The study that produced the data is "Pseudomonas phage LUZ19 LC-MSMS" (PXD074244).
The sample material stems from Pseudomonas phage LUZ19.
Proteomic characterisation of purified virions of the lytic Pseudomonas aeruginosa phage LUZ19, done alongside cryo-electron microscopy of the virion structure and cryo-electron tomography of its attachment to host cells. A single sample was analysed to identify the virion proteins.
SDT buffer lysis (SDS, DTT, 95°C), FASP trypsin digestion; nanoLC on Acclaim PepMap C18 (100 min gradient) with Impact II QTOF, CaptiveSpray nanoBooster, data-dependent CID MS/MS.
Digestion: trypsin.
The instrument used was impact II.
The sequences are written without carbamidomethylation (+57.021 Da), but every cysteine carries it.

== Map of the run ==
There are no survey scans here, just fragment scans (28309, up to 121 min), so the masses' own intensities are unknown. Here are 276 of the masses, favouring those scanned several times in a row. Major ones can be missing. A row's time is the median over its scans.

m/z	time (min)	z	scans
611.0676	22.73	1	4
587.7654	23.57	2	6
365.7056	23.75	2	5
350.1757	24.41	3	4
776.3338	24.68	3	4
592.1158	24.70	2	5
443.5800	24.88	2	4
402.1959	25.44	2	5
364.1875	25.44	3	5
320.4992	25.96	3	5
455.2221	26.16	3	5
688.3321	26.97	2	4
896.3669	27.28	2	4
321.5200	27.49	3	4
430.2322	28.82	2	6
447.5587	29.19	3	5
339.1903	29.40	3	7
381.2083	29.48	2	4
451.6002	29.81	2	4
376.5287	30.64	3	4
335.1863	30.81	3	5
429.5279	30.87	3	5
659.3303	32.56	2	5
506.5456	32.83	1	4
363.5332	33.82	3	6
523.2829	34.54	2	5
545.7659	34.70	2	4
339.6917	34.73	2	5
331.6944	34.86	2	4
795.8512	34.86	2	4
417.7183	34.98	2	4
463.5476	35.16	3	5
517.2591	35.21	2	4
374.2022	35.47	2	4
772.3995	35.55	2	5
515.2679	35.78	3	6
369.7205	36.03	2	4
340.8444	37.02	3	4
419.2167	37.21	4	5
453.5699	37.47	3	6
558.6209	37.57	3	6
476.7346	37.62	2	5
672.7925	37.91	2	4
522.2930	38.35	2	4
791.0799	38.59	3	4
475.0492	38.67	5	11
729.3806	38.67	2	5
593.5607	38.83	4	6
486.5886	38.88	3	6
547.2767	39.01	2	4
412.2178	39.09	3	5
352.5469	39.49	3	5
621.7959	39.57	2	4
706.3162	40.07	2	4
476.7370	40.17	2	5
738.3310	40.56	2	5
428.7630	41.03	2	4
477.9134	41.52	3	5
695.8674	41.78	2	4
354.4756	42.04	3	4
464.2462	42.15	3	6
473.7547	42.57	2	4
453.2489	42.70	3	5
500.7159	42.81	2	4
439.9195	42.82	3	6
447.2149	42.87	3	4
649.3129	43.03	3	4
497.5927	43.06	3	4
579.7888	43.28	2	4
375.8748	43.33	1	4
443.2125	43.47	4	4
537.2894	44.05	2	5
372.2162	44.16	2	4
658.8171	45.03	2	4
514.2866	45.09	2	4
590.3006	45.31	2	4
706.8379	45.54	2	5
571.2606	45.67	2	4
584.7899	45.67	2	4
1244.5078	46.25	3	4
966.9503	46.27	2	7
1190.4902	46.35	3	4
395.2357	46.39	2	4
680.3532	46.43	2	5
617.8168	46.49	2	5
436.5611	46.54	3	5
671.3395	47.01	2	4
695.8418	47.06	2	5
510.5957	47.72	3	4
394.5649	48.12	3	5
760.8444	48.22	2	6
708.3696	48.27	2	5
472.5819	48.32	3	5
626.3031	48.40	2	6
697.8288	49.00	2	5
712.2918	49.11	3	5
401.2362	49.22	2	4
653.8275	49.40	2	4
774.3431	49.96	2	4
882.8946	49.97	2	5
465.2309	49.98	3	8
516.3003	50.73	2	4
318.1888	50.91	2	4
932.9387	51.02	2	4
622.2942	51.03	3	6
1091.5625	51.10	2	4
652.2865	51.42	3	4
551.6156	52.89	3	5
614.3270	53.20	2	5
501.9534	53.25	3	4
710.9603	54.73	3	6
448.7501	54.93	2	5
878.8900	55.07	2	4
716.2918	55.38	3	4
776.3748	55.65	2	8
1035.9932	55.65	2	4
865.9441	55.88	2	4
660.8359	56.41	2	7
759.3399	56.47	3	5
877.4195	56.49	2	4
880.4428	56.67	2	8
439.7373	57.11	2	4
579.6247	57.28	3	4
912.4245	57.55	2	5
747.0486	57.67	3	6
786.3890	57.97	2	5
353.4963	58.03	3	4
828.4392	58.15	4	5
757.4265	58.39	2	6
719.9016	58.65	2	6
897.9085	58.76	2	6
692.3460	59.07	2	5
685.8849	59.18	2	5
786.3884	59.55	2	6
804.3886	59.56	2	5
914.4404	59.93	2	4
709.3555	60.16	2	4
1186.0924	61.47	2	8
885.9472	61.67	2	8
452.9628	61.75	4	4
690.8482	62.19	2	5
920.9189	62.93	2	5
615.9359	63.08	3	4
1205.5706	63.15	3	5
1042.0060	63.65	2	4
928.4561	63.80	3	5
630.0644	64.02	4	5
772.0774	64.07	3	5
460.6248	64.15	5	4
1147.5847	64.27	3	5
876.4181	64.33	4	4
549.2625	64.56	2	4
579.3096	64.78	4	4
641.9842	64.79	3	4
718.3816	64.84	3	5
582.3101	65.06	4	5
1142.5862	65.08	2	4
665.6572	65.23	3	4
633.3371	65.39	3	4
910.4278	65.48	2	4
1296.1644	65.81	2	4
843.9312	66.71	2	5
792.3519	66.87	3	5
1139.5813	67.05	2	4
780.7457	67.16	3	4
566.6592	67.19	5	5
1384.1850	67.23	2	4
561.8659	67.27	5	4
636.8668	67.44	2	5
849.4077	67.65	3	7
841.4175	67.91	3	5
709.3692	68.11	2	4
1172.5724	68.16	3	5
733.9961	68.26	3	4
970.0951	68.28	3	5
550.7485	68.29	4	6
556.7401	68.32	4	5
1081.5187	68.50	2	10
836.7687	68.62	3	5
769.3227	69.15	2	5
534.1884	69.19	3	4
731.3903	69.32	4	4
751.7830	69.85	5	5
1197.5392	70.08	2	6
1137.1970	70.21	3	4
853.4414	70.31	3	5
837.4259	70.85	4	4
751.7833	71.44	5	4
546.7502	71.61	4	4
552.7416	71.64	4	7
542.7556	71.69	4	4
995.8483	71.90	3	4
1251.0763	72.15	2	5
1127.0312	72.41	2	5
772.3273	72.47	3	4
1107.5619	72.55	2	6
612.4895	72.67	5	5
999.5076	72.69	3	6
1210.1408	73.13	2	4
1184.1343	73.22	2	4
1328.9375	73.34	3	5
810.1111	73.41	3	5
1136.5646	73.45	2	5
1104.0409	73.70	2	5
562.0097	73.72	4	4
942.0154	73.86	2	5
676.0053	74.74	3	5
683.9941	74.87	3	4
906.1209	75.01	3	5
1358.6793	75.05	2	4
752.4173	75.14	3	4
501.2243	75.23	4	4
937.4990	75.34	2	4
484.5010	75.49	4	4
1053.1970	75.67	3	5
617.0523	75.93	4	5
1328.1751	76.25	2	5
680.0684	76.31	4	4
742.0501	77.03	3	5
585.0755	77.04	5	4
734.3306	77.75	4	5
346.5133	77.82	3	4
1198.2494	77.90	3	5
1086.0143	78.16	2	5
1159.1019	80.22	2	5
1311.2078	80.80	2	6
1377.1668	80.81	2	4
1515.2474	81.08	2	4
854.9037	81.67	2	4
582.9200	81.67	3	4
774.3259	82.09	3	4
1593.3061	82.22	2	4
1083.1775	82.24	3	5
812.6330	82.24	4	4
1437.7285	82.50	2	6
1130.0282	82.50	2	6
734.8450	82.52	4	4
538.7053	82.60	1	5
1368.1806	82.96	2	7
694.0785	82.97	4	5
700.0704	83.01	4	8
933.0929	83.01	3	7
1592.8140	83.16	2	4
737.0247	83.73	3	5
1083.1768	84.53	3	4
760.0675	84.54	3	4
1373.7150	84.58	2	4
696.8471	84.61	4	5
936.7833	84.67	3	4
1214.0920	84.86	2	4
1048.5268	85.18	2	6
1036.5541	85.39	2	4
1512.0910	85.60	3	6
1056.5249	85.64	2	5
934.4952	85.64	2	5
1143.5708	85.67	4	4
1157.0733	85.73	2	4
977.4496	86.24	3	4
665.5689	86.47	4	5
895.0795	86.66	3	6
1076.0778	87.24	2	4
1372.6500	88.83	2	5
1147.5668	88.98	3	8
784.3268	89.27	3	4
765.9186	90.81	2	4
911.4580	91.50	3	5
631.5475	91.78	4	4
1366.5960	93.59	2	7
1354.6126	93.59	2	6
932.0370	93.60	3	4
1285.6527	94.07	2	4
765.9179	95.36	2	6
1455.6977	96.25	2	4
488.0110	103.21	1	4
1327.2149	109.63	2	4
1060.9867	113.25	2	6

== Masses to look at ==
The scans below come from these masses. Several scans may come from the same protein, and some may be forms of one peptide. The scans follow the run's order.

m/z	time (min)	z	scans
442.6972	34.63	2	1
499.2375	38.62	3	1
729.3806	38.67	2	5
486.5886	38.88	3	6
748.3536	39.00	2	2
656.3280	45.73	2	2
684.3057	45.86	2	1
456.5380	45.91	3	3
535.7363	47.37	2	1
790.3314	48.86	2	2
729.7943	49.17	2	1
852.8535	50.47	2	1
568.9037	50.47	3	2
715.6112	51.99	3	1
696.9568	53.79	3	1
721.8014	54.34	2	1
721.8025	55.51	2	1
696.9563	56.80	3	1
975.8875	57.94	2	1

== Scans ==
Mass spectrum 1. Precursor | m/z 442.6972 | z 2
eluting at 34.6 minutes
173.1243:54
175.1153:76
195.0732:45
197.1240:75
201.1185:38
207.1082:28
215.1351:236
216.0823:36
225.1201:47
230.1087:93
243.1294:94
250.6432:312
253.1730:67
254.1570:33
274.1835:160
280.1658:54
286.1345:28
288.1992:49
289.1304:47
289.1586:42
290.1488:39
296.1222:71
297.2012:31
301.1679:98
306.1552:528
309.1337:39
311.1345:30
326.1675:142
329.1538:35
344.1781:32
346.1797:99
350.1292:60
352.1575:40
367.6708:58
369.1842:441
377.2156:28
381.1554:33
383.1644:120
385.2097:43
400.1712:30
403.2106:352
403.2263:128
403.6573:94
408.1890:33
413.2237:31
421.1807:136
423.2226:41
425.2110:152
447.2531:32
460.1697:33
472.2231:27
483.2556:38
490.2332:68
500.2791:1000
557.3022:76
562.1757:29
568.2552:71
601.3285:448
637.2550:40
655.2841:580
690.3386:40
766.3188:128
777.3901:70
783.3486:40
Putative peptide: TQSFDMR
Match confidence: 99%
Source protein: Major capsid protein (gp32, A9J7B7)
Ion assignments: y5 at 655.2841, y2 at 306.1552, y3 at 421.1807, y6-NH3 at 766.3188, y6-H2O++ at 383.1644, y4 at 568.2552, y2-NH3 at 289.1304, y6 at 783.3486

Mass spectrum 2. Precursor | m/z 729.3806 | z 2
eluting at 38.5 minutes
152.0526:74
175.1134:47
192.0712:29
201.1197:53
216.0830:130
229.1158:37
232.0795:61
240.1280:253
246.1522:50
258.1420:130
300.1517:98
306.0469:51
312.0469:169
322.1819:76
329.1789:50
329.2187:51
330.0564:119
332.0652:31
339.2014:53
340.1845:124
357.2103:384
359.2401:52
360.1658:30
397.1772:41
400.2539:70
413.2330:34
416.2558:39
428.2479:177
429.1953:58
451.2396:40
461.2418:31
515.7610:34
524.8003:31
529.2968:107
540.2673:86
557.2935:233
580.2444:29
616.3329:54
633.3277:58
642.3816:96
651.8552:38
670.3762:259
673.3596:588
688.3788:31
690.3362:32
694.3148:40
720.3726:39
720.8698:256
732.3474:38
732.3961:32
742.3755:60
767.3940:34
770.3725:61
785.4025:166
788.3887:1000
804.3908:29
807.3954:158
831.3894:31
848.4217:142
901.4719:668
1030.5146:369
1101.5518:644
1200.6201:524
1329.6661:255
Putative peptide: KEVAELDGQELAR
Match confidence: 99%
Source protein: Major capsid protein (gp32, A9J7B7)
Ion assignments: y7 at 788.3887, y8 at 901.4719, y10 at 1101.5518, y6 at 673.3596, y11 at 1200.6201, b3 at 357.2103, y9 at 1030.5146, b6 at 670.3762, parent-NH3++ at 720.8698, y12 at 1329.6661, b5 at 557.2935, b4 at 428.2479, b7 at 785.4025, b2 at 258.1420, b3-NH3 at 340.1845, a5 at 529.2968, a6 at 642.3816, b5-NH3 at 540.2673, a4 at 400.2539, y7-H2O at 770.3725, int. EVAE at 429.1953, b3-H2O at 339.2014, y3 at 359.2401, a3 at 329.2187, y2 at 246.1522, y8++ at 451.2396, parent-H2O++ at 720.3726, int. EV at 229.1158, b7-H2O at 767.3940, y9++ at 515.7610

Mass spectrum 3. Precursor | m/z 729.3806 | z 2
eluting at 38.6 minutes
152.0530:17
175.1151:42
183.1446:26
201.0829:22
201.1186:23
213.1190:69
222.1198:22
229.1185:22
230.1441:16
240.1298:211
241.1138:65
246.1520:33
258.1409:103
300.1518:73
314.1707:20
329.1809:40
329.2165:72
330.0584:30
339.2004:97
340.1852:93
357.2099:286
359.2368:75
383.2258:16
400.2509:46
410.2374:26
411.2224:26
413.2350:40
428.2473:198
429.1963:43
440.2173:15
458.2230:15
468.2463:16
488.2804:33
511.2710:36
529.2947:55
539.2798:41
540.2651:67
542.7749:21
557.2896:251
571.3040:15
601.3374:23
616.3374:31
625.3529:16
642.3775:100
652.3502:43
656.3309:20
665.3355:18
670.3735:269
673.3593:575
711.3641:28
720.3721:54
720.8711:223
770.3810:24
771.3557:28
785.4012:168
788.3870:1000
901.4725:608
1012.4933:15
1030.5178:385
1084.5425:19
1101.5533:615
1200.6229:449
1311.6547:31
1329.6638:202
The same precursor as scan 2 and at about the same time. Shared peaks include that scan's y3, y6, y7, y8, y9, y10, y11 and y12.
Putative peptide: KEVAELDGQELAR
Match confidence: 99%
Source protein: Major capsid protein (gp32, A9J7B7)
Ion assignments: y7 at 788.3870, y10 at 1101.5533, y8 at 901.4725, y6 at 673.3593, y11 at 1200.6229, y9 at 1030.5178, b3 at 357.2099, b6 at 670.3735, b5 at 557.2896, parent-NH3++ at 720.8711, b2-H2O at 240.1298, y12 at 1329.6638, b4 at 428.2473, b7 at 785.4012, b2 at 258.1409, a6 at 642.3775, b3-H2O at 339.2004, b3-NH3 at 340.1852, y3 at 359.2368, int. EVA at 300.1518, a3 at 329.2165, b5-NH3 at 540.2651, b2-NH3 at 241.1138, a5 at 529.2947, parent-H2O++ at 720.3721, a4 at 400.2509, int. EVAE at 429.1963, b5-H2O at 539.2798, int. VAEL at 413.2350, y4 at 488.2804, y2 at 246.1520, y5 at 616.3374, y12-H2O at 1311.6547, y7-NH3 at 771.3557, b4-H2O at 410.2374, b4-NH3 at 411.2224, y7-H2O at 770.3810, int. EV at 229.1185, y10-NH3++ at 542.7749, int. AEL at 314.1707, y6-NH3 at 656.3309, y10-NH3 at 1084.5425, y12++ at 665.3355, y9-H2O at 1012.4933

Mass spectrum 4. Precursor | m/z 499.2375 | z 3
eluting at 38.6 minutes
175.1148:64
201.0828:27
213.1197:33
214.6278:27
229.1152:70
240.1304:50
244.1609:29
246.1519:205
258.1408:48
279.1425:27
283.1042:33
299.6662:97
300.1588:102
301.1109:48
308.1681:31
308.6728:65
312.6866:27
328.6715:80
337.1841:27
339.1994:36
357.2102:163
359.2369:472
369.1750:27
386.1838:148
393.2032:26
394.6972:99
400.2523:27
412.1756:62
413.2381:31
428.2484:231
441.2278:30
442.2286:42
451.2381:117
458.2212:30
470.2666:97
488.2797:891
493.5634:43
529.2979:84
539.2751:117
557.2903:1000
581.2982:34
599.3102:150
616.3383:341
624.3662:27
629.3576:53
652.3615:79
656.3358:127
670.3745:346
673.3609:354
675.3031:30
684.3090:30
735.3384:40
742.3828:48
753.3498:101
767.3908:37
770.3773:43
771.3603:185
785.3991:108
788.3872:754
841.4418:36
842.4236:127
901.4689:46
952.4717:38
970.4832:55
Putative peptide: no peptide assigned

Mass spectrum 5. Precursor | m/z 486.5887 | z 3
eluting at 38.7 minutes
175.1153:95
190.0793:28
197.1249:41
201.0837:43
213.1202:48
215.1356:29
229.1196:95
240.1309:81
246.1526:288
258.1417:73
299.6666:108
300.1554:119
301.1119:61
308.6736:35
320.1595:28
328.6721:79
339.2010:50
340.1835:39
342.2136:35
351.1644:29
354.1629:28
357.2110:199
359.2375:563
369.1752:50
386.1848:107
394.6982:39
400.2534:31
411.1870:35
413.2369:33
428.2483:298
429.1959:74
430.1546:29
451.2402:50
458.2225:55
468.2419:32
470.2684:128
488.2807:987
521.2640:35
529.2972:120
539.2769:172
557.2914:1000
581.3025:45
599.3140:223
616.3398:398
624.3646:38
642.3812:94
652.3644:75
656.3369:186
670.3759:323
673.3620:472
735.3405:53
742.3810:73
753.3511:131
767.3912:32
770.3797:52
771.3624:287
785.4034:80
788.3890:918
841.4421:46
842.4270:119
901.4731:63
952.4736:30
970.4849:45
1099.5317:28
The same neutral mass as scan 2, in a different charge state and at about the same time. Recurring here: scan 2's b6, b7, y2, y3, y6, y7, y8 and y8++.
Putative peptide: KEVAELDGQELAR
Match confidence: 99%
Source protein: Major capsid protein (gp32, A9J7B7)
Ion assignments: b5 at 557.2914, y4 at 488.2807, y7 at 788.3890, y3 at 359.2375, y6 at 673.3620, y5 at 616.3398, b6 at 670.3759, b4 at 428.2483, y2 at 246.1526, y7-NH3 at 771.3624, y5-NH3 at 599.3140, b3 at 357.2110, y6-NH3 at 656.3369, b5-H2O at 539.2769, y4-H2O at 470.2684, a5 at 529.2972, b8 at 842.4270, int. EVA at 300.1554, y5-H2O++ at 299.6666, y7-NH3++ at 386.1848, int. EV at 229.1196, a6 at 642.3812, b2-H2O at 240.1309, b7 at 785.4034, y6-NH3++ at 328.6721, b6-H2O at 652.3644, int. EVAE at 429.1959, b2 at 258.1417, y8 at 901.4731, int. DGQ at 301.1119, y7-H2O at 770.3797, b3-H2O at 339.2010, y8++ at 451.2402, b9 at 970.4849, y7++ at 394.6982, b3-NH3 at 340.1835, y3-NH3 at 342.2136, y5++ at 308.6736, int. VAEL at 413.2369, b7-H2O at 767.3912, a4 at 400.2534, b9-H2O at 952.4736, int. DGQE at 430.1546, b10 at 1099.5317

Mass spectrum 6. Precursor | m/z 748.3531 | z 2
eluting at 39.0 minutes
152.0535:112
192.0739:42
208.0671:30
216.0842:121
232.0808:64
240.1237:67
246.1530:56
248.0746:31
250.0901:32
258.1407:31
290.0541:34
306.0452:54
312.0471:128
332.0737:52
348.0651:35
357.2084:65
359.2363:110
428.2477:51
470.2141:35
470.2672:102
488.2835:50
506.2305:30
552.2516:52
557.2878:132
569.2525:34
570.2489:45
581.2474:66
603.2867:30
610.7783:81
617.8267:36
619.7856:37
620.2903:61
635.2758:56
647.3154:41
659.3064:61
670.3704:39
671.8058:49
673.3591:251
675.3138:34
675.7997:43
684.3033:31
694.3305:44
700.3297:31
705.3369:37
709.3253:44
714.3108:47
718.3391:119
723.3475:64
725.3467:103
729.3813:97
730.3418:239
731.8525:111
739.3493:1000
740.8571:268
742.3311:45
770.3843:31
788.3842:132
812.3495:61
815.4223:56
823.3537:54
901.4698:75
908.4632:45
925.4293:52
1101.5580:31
Compared with scan 2, the neutral mass is about 37.95 Da heavier. Shared peaks include scan 2's b2, b3, b4, b5, b6, y2, y3 and y6. Moved by the same mass, divided by the ion's charge: scan 2's b7 to 823.3537, y8++ to 470.2141.
Putative peptide: KEVAELDGQELAR, carrying a calcium ion in place of two protons (+37.947 Da) at an undetermined site
Match confidence: 90%
Source protein: Major capsid protein (gp32, A9J7B7)
Ion assignments: parent-H2O++ at 739.3493, y6 at 673.3591, b5 at 557.2878, y3 at 359.2363, y4-H2O at 470.2672, y11-H2O++ at 610.7783, b3 at 357.2084, y2 at 246.1530, b7 at 823.3537, b4 at 428.2477, y4 at 488.2835, y10++ at 570.2489, y12-NH3++ at 675.7997, b6 at 670.3704, y11++ at 619.7856, y8++ at 470.2141, y12++ at 684.3033, b2 at 258.1407

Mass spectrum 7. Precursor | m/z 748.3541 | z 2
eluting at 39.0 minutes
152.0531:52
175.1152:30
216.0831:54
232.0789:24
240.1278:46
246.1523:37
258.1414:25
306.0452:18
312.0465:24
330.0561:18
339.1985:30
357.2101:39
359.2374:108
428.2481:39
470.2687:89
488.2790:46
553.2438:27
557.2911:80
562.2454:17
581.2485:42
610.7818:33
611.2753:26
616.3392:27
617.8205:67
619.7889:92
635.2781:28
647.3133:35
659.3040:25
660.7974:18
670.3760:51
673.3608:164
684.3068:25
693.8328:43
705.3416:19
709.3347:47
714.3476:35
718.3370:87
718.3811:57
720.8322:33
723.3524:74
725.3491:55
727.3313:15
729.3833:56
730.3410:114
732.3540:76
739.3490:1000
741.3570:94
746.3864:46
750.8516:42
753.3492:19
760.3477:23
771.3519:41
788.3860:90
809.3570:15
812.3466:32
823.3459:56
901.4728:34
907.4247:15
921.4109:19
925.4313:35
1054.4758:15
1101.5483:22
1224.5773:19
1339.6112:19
Same precursor as scan 6 and at about the same time. A modification may sit on another residue here, which would move the fragments between the two sites. The peaks in common include scan 6's b4, b7, y2, y3, y4, y6, y11++ and y12++.
Putative peptide: KEVAELDGQELAR with a calcium ion in place of two protons (+37.947 Da) (unlocalised)
Match confidence: 90%
Source protein: Major capsid protein (gp32, A9J7B7)
Ion assignments: parent-H2O++ at 739.3490, y6 at 673.3608, y3 at 359.2374, y11++ at 619.7889, y7 at 788.3860, y4-H2O at 470.2687, b7 at 823.3459, y4 at 488.2790, y7-NH3 at 771.3519, b4 at 428.2481, b3 at 357.2101, y2 at 246.1523, y8 at 901.4728, y11-H2O++ at 610.7818, y1 at 175.1152, b3-H2O at 339.1985, y5 at 616.3392, y11-NH3++ at 611.2753, b2 at 258.1414, y12++ at 684.3068

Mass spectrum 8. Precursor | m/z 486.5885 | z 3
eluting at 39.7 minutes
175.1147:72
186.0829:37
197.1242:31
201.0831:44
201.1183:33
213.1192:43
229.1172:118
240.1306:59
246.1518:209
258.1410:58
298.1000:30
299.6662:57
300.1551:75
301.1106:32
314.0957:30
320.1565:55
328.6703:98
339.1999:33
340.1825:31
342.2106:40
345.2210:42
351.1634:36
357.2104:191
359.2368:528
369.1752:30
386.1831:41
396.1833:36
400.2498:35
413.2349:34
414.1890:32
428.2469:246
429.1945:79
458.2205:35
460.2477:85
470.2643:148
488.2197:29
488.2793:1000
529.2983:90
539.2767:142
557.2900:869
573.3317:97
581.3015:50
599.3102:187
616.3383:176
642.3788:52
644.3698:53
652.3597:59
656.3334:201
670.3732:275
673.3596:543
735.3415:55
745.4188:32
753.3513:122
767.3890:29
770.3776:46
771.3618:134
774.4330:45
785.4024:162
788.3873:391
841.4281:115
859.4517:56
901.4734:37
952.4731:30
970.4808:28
The same precursor as scan 5. Recurring here: scan 5's b9, y2, y3, y4, y5, y6, y7 and y8.
Putative peptide: KEVAELDGQELAR
Match confidence: 99%
Source protein: Major capsid protein (gp32, A9J7B7)
Ion assignments: y4 at 488.2793, b5 at 557.2900, y6 at 673.3596, y3 at 359.2368, y7 at 788.3873, b6 at 670.3732, b4 at 428.2469, y2 at 246.1518, y6-NH3 at 656.3334, b3 at 357.2104, y5-NH3 at 599.3102, y5 at 616.3383, b7 at 785.4024, y4-H2O at 470.2643, b5-H2O at 539.2767, y7-NH3 at 771.3618, int. EV at 229.1172, y6-NH3++ at 328.6703, a5 at 529.2983, int. EVAE at 429.1945, y5-NH3++ at 300.1551, y1 at 175.1147, b6-H2O at 652.3597, b2-H2O at 240.1306, b2 at 258.1410, y5-H2O++ at 299.6662, a6 at 642.3788, y7-H2O at 770.3776, y7-NH3++ at 386.1831, y3-NH3 at 342.2106, y8 at 901.4734, int. VAEL at 413.2349, b3-H2O at 339.1999, int. DGQ at 301.1106, b3-NH3 at 340.1825, b9-H2O at 952.4731, b7-H2O at 767.3890, b9 at 970.4808

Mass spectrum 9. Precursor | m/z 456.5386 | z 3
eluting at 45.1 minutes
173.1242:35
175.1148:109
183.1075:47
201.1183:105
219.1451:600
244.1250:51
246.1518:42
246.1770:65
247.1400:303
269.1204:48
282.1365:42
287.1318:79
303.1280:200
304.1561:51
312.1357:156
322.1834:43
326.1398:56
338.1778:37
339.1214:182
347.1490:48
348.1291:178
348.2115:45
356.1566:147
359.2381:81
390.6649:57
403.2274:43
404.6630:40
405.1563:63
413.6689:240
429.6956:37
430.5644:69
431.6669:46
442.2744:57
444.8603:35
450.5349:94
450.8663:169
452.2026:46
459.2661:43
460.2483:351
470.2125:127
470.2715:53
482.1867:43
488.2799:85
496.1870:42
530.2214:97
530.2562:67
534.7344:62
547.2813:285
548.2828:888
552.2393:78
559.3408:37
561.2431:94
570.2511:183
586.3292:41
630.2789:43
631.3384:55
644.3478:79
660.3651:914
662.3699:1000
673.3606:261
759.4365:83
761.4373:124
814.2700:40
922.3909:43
Against scan 6, this peptide measures about 128.10 Da lighter. The peaks in common include that scan's y2, y3, y4, y6, y8++ and y10++.
Putative peptide: EVAELDGQELAR and a calcium ion in place of two protons (+37.947 Da), position not fixed by the fragments
Match confidence: 90%
Source protein: Major capsid protein (gp32, A9J7B7)
Ion assignments: y6 at 673.3606, y7++ at 413.6689, y10++ at 570.2511, parent-NH3+++ at 450.8663, y8++ at 470.2125, y1 at 175.1148, y10-H2O++ at 561.2431, parent-H2O+++ at 450.5349, y4 at 488.2799, y3 at 359.2381, y7-NH3++ at 405.1563, y9++ at 534.7344, y4-H2O at 470.2715, y8-NH3 at 922.3909, y2 at 246.1518, y7-H2O++ at 404.6630

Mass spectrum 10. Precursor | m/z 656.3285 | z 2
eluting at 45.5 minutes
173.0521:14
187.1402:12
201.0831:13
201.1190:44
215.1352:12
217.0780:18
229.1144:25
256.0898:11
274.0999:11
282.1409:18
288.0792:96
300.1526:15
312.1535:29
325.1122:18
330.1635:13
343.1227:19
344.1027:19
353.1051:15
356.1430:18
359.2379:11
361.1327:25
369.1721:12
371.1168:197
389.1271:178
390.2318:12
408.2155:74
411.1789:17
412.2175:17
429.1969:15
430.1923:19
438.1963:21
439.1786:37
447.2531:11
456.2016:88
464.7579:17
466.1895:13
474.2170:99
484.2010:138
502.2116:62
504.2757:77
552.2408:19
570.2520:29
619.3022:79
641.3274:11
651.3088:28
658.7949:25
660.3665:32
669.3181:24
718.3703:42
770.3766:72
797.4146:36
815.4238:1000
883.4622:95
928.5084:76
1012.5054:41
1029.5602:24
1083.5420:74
Putative peptide: EVAELD[Dehydrated]GQELAR
Match confidence: 35%
Source protein: Major capsid protein (gp32, A9J7B7), if the peptide is right
Ion assignments: y8 at 883.4622, y10 at 1083.5420, y7 at 770.3766, y9 at 1012.5054, b2 at 229.1144, b3-H2O at 282.1409, b3 at 300.1526, b4 at 429.1969, y3 at 359.2379

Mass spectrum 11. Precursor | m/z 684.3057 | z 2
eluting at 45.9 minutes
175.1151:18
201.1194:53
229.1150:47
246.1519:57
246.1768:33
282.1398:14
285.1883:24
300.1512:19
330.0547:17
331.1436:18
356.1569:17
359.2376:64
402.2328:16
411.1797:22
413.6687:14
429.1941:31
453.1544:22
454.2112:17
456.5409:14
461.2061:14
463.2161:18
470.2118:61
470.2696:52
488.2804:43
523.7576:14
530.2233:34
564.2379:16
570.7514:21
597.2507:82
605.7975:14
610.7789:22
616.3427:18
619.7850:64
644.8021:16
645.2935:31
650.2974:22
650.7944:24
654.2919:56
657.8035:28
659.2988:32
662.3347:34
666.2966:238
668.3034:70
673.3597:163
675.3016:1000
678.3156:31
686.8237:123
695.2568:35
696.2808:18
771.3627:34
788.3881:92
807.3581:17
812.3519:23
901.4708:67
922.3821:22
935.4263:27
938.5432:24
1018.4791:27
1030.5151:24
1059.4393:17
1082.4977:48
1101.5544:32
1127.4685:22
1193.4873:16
Putative peptide: unknown

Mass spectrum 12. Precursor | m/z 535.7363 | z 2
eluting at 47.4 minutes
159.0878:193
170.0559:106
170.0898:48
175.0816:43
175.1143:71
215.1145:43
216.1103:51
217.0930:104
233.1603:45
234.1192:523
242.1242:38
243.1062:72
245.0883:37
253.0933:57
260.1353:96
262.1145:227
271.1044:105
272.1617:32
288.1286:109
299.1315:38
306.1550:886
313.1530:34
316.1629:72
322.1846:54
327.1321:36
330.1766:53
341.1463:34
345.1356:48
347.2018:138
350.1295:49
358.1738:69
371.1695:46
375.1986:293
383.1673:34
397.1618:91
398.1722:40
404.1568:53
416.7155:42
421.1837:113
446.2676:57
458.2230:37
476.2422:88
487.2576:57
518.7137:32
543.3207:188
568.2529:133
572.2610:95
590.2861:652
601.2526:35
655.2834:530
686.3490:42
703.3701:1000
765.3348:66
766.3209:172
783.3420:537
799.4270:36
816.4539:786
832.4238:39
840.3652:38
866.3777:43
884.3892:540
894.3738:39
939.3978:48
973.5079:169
Compared with scan 1, the neutral mass is about 186.08 Da heavier. Shared peaks include that scan's y2, y3, y4, y5 and y6.
Putative peptide: WTQSFDMR
Match confidence: 99%
Source protein: Major capsid protein (gp32, A9J7B7)
Ion assignments: y2 at 306.1550, y7 at 884.3892, y6 at 783.3420, y5 at 655.2834, y6-NH3 at 766.3209, y4 at 568.2529, y3 at 421.1837, a2 at 260.1353, y3-NH3 at 404.1568, y7-H2O at 866.3777, y6-H2O++ at 383.1673

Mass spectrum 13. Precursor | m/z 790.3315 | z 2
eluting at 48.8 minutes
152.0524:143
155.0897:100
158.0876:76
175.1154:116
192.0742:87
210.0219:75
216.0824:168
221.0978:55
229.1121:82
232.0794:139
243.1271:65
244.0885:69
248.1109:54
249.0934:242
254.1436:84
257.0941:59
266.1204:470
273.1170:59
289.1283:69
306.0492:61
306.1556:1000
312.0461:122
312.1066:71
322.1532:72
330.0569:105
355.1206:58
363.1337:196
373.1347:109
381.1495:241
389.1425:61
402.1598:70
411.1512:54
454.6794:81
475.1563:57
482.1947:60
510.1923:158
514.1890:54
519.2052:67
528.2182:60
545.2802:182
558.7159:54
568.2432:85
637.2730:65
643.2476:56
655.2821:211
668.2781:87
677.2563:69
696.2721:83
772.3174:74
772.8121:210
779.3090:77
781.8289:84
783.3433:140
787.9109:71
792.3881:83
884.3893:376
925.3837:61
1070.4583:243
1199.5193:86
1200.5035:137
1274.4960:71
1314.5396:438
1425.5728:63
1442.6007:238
Compared with scan 12, the neutral mass is about 509.19 Da heavier. The peaks in common include scan 12's y2, y5, y6 and y7.
Putative peptide: HQDEWTQSFDMR
Match confidence: 99%
Source protein: Major capsid protein (gp32, A9J7B7)
Ion assignments: y2 at 306.1556, b2 at 266.1204, y10 at 1314.5396, y7 at 884.3893, y8 at 1070.4583, b2-NH3 at 249.0934, b3 at 381.1495, y11 at 1442.6007, y5 at 655.2821, b4 at 510.1923, y6 at 783.3433, int. QDE at 373.1347, a5 at 668.2781, y9 at 1199.5193, parent-NH3++ at 781.8289, b5 at 696.2721, b7-NH3++ at 454.6794, b6-H2O at 779.3090, b10 at 1274.4960, y2-NH3 at 289.1283, y5-H2O at 637.2730, y11-NH3 at 1425.5728, b7 at 925.3837, a4 at 482.1947, int. QDE-H2O at 355.1206, b2-H2O at 248.1109

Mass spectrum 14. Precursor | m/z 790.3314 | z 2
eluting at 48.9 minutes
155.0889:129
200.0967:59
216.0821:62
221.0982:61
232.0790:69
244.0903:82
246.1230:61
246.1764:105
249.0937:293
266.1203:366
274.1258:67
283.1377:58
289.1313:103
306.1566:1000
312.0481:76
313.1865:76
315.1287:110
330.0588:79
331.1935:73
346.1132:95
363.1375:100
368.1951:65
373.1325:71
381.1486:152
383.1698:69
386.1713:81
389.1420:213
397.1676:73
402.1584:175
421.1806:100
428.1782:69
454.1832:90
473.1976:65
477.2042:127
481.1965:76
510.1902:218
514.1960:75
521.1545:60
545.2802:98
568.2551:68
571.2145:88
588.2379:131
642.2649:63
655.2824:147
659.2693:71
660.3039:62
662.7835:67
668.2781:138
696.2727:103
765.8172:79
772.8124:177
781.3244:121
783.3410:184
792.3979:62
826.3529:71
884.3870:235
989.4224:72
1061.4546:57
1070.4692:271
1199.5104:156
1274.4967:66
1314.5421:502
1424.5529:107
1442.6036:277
The same precursor as scan 13 and at about the same time. The peaks in common include scan 13's y2, y5, y6, y7, y8, y9, y10 and y11.
Putative peptide: HQDEWTQSFDMR
Match confidence: 99%
Source protein: Major capsid protein (gp32, A9J7B7)
Ion assignments: y2 at 306.1566, y10 at 1314.5421, b2 at 266.1203, b2-NH3 at 249.0937, y11 at 1442.6036, y8 at 1070.4692, y7 at 884.3870, b4 at 510.1902, y6 at 783.3410, y9 at 1199.5104, b3 at 381.1486, y5 at 655.2824, a5 at 668.2781, parent-H2O++ at 781.3244, b5 at 696.2727, y2-NH3 at 289.1313, y3 at 421.1806, b3-H2O at 363.1375, b7-H2O++ at 454.1832, int. QD at 244.0903, int. QDE at 373.1325, y6-H2O++ at 383.1698, y4 at 568.2551, b10 at 1274.4967

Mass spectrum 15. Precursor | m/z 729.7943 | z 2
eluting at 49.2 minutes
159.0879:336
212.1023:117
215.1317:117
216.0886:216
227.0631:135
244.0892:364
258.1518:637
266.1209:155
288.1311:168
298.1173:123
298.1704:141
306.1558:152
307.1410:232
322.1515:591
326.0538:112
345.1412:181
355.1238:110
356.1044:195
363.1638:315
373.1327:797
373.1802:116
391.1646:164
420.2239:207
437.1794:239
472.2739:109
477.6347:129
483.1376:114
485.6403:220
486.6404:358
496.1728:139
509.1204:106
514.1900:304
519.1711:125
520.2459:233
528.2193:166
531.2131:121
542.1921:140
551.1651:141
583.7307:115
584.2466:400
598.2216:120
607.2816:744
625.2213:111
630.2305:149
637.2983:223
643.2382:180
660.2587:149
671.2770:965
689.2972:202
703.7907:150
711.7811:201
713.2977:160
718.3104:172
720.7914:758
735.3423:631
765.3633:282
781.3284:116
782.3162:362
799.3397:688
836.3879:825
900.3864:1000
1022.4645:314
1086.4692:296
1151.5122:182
Putative peptide: QDEWTQSFDM[Oxidation]R
Match confidence: 99%
Source protein: Major capsid protein (gp32, A9J7B7)
Ion assignments: y7 at 900.3864, y5 at 671.2770, y7-CH4SO at 836.3879, b3 at 373.1327, parent-H2O++ at 720.7914, y5-CH4SO at 607.2816, y6 at 799.3397, y6-CH4SO at 735.3423, y2 at 322.1515, y4 at 584.2466, b2 at 244.0892, y6-NH3 at 782.3162, imm W at 159.0879, int. QSF at 363.1638, y8-CH4SO at 1022.4645, y8 at 1086.4692, y3 at 437.1794, y4-CH4SO at 520.2459, b3-NH3 at 356.1044, y9-CH4SO at 1151.5122, a3 at 345.1412, b5-NH3 at 643.2382, int. WT at 288.1311, y6-H2O++ at 391.1646, b5 at 660.2587, b4-NH3 at 542.1921, b2-NH3 at 227.0631, y3-CH4SO at 373.1802, y6-H2O at 781.3284, b3-H2O at 355.1238

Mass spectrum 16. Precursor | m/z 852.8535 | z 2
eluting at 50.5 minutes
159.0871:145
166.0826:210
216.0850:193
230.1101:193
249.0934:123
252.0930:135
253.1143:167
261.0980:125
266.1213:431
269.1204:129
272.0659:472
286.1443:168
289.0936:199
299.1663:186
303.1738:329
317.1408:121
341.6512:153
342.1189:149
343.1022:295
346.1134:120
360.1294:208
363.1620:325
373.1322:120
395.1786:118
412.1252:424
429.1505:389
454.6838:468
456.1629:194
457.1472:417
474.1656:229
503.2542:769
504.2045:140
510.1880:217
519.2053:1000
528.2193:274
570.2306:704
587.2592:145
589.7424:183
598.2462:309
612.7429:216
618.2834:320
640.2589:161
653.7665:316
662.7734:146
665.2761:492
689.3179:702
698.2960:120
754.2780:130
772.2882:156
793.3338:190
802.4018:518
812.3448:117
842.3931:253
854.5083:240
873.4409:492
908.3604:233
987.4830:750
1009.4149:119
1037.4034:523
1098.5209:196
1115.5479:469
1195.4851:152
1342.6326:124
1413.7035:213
Putative peptide: HQFDHQDEWTQSF
Match confidence: 99%
Source protein: Major capsid protein (gp32, A9J7B7)
Ion assignments: b8++ at 519.2053, b8 at 1037.4034, b5 at 665.2761, b7++ at 454.6838, b2 at 266.1213, y3-H2O at 363.1620, b10-H2O++ at 653.7665, b4 at 528.2193, b7 at 908.3604, int. HQDE at 510.1880, b6 at 793.3338, y2 at 253.1143, b10++ at 662.7734, int. QDE at 373.1322, b3-H2O at 395.1786

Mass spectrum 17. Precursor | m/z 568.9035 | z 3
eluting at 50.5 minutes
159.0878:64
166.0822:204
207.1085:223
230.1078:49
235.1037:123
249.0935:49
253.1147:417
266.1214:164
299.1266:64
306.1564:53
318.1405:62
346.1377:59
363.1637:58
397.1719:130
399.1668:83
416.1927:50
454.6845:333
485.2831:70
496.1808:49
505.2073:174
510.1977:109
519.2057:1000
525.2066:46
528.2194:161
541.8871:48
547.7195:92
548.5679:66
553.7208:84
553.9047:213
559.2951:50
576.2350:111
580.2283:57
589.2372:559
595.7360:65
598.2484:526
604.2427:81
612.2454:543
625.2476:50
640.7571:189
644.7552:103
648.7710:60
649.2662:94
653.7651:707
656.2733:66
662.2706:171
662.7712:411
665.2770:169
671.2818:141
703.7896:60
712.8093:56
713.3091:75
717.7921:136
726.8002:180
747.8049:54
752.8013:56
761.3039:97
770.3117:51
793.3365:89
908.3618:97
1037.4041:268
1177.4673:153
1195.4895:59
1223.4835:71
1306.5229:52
Same neutral mass as scan 16, in a different charge state and at about the same time. Shared peaks include that scan's b5, b6, b7, b7++, b8, b8++, b10++ and y2.
Putative peptide: HQFDHQDEWTQSF
Match confidence: 99%
Source protein: Major capsid protein (gp32, A9J7B7)
Ion assignments: b8++ at 519.2057, b10-H2O++ at 653.7651, b9++ at 612.2454, y2 at 253.1147, b10++ at 662.7712, b7++ at 454.6845, b8 at 1037.4041, b11++ at 726.8002, b5 at 665.2770, b2 at 266.1214, b4 at 528.2194, b11-H2O++ at 717.7921, b6++ at 397.1719, y2-H2O at 235.1037, b8-H2O++ at 510.1977, b7 at 908.3618, b12-H2O++ at 761.3039, b6 at 793.3365, b9 at 1223.4835, a9 at 1195.4895, y3-H2O at 363.1637, b10-H2O at 1306.5229, b12++ at 770.3117, int. WTQ at 416.1927, int. DHQD at 496.1808

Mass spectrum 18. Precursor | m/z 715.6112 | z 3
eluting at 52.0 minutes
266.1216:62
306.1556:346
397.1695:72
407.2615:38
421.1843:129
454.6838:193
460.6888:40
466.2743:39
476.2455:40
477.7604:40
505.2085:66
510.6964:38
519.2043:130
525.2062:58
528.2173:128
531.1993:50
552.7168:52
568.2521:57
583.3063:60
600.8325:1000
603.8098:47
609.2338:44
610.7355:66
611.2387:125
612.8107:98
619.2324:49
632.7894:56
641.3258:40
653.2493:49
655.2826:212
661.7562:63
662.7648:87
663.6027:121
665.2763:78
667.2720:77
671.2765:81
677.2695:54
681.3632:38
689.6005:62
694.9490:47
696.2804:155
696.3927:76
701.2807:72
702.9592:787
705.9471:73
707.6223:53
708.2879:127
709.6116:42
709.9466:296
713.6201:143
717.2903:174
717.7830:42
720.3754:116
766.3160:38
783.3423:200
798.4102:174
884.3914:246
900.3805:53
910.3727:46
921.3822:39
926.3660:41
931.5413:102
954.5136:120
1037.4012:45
Putative peptide: none found

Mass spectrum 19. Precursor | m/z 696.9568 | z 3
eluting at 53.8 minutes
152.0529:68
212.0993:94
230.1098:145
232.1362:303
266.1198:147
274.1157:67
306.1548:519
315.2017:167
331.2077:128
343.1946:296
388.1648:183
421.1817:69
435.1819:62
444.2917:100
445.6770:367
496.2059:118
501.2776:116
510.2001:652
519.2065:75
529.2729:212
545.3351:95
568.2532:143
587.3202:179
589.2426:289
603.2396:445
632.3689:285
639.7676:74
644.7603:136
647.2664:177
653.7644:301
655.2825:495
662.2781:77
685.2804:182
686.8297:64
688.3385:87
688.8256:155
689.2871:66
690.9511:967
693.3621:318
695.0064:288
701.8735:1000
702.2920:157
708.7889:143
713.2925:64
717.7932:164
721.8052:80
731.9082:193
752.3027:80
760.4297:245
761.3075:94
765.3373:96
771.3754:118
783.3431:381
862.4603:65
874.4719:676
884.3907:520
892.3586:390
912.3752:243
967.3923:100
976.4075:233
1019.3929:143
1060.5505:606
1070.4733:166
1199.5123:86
Against scan 13, the neutral mass is about 509.20 Da heavier. The peaks in common include scan 13's b2, y2, y5, y6, y7, y8 and y9. Shifted by that mass: scan 13's b4 to 1019.3929 (b8 here).
Putative peptide: HQFD[Dehydrated]HQDEWTQSFDMR
Match confidence: 80%
Source protein: Major capsid protein (gp32, A9J7B7), if the peptide is right
Ion assignments: parent-H2O+++ at 690.9511, b4 at 510.2001, y7 at 884.3907, y2 at 306.1548, y5 at 655.2825, b9++ at 603.2396, b14++ at 892.3586, y6 at 783.3431, b7++ at 445.6770, b10++ at 653.7644, y14++ at 912.3752, y15++ at 976.4075, b6++ at 388.1648, b5 at 647.2664, y8 at 1070.4733, b11++ at 717.7932, b2 at 266.1198, y4 at 568.2532, b11-H2O++ at 708.7889, b8 at 1019.3929, b10-H2O++ at 644.7603, y15-H2O++ at 967.3923, y6-H2O at 765.3373, b12++ at 761.3075, y9 at 1199.5123, y11++ at 721.8052, b12-H2O++ at 752.3027, y3 at 421.1817, y11-NH3++ at 713.2925

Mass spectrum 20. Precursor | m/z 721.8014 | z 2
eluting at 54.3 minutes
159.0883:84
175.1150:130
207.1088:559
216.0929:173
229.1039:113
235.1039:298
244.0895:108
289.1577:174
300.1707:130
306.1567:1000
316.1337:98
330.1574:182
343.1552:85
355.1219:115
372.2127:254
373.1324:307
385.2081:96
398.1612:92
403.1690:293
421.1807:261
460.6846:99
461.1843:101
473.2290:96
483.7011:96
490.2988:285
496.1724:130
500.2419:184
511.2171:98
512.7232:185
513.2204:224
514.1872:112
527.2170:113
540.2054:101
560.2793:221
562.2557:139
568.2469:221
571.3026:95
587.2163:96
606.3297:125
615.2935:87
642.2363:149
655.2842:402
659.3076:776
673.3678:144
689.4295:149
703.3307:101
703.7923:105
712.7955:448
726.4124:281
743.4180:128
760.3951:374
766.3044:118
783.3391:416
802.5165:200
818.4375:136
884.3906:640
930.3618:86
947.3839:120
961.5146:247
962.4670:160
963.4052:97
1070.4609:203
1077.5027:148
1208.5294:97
Against scan 15, this peptide measures about 15.99 Da lighter. Shared peaks include that scan's b2 and b3. Shifted by that mass: scan 15's y2 to 306.1567, y4 to 568.2469, y5 to 655.2842, y6 to 783.3391, y7 to 884.3906.
Putative peptide: QDEWTQSFDMR
Match confidence: 99%
Source protein: Major capsid protein (gp32, A9J7B7)
Ion assignments: y2 at 306.1567, y7 at 884.3906, parent-H2O++ at 712.7955, y6 at 783.3391, y5 at 655.2842, b3 at 373.1324, y3-H2O at 403.1690, y3 at 421.1807, y4 at 568.2469, y8 at 1070.4609, a2 at 216.0929, b5-H2O at 642.2363, y1 at 175.1150, y6-NH3 at 766.3044, b3-H2O at 355.1219, y8-NH3++ at 527.2170, b2 at 244.0895, imm W at 159.0883

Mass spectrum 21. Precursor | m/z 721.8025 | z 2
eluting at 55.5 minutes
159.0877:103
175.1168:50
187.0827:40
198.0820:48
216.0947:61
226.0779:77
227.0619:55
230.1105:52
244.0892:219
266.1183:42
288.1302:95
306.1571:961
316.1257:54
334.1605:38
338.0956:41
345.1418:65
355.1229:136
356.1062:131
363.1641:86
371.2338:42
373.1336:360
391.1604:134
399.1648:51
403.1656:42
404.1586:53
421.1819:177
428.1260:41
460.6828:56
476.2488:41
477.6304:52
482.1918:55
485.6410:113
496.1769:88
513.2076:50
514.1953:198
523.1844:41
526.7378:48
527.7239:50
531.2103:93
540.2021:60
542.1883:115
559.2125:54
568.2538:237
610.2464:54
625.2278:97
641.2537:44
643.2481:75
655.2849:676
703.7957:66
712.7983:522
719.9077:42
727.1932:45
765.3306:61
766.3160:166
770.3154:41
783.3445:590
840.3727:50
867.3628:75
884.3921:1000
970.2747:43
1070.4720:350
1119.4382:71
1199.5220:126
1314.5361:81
Same precursor as scan 20. Shared peaks include scan 20's y1, y2, y3, y4, y5, y6, y7 and y8.
Putative peptide: QDEWTQSFDMR
Match confidence: 99%
Source protein: Major capsid protein (gp32, A9J7B7)
Ion assignments: y7 at 884.3921, y2 at 306.1571, y5 at 655.2849, y6 at 783.3445, parent-H2O++ at 712.7983, b3 at 373.1336, y8 at 1070.4720, y4 at 568.2538, b2 at 244.0892, y3 at 421.1819, y6-NH3 at 766.3160, b3-H2O at 355.1229, b3-NH3 at 356.1062, y9 at 1199.5220, b4-NH3 at 542.1883, int. QSF at 363.1641, y10 at 1314.5361, b2-H2O at 226.0779, y7-NH3 at 867.3628, b9-H2O at 1119.4382, a3 at 345.1418, a2 at 216.0947, y6-H2O at 765.3306, b2-NH3 at 227.0619, b4 at 559.2125, int. EW at 316.1257, y3-NH3 at 404.1586, int. TQ at 230.1105, y1 at 175.1168, y8-H2O++ at 526.7378, b6-H2O at 770.3154

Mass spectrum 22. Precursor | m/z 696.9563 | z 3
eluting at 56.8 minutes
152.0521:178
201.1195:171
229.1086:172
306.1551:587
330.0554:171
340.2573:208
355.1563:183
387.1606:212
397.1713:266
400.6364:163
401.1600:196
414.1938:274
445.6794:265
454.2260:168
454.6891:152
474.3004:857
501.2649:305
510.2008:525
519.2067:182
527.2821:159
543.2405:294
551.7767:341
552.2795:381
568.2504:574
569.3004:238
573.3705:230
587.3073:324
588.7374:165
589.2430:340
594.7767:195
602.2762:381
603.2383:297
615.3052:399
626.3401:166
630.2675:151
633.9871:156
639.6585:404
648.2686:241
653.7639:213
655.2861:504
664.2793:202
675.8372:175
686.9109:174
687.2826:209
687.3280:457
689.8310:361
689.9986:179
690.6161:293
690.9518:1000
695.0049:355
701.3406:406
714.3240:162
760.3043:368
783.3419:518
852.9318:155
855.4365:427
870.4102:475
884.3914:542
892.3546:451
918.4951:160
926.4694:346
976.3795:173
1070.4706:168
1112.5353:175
Putative peptide: unknown

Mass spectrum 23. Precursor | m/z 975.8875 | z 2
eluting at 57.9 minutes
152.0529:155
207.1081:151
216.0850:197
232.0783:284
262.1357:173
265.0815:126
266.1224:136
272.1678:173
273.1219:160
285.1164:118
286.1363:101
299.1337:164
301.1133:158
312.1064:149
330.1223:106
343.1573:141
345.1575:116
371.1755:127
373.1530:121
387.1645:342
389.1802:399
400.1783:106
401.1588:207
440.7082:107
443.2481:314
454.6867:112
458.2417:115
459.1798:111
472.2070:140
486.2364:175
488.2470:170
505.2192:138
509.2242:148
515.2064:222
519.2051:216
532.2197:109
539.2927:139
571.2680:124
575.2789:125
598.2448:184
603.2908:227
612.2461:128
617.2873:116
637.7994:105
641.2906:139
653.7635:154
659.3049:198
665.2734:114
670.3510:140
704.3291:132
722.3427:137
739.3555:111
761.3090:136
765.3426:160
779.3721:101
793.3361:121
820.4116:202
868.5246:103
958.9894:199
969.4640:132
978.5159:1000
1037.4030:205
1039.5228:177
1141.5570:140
Relative to scan 16, this peptide measures about 246.07 Da heavier. The peaks in common include scan 16's b2, b5, b6, b7++, b8 and b8++.
Putative peptide: HQFDHQDEWTQSFDM
Match confidence: 80%
Source protein: Major capsid protein (gp32, A9J7B7), if the peptide is right
Ion assignments: b8++ at 519.2051, b8 at 1037.4030, a6 at 765.3426, b10-H2O++ at 653.7635, b12-H2O++ at 761.3090, b2 at 266.1224, b9++ at 612.2461, y2 at 265.0815, b6 at 793.3361, b5 at 665.2734, b7++ at 454.6867

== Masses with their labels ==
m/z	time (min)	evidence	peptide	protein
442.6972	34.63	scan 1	TQSFDMR	gp32
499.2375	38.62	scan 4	not assigned	-
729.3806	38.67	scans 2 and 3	KEVAELDGQELAR	gp32
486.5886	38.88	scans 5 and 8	KEVAELDGQELAR	gp32
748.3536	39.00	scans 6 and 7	KEVAELDGQELAR + a calcium ion in place of two protons (+37.947 Da) (site open)	gp32
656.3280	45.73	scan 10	EVAELD[Dehydrated]GQELAR (only a guess)	gp32, if the peptide is right
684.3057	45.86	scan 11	not assigned	-
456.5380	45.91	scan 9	EVAELDGQELAR + a calcium ion in place of two protons (+37.947 Da) (site open)	gp32
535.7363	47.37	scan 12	WTQSFDMR	gp32
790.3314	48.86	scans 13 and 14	HQDEWTQSFDMR	gp32
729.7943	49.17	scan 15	QDEWTQSFDM[Oxidation]R	gp32
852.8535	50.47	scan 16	HQFDHQDEWTQSF	gp32
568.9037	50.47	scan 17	HQFDHQDEWTQSF	gp32
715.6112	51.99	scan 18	not assigned	-
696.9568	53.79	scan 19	HQFD[Dehydrated]HQDEWTQSFDMR (uncertain)	gp32, if the peptide is right
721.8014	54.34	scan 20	QDEWTQSFDMR	gp32
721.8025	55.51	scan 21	QDEWTQSFDMR	gp32
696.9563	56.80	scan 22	not assigned	-
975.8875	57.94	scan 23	HQFDHQDEWTQSFDM (uncertain)	gp32, if the peptide is right

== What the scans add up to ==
- Scans 1, 2, 3, 5, 6, 7, 8, 9, 12, 13, 14, 15, 16, 17, 20 and 21: 7 peptides of Major capsid protein (gp32, A9J7B7). These scans cover residues 96-124 of its 335 residues. Scans 10, 19 and 23 may belong here too.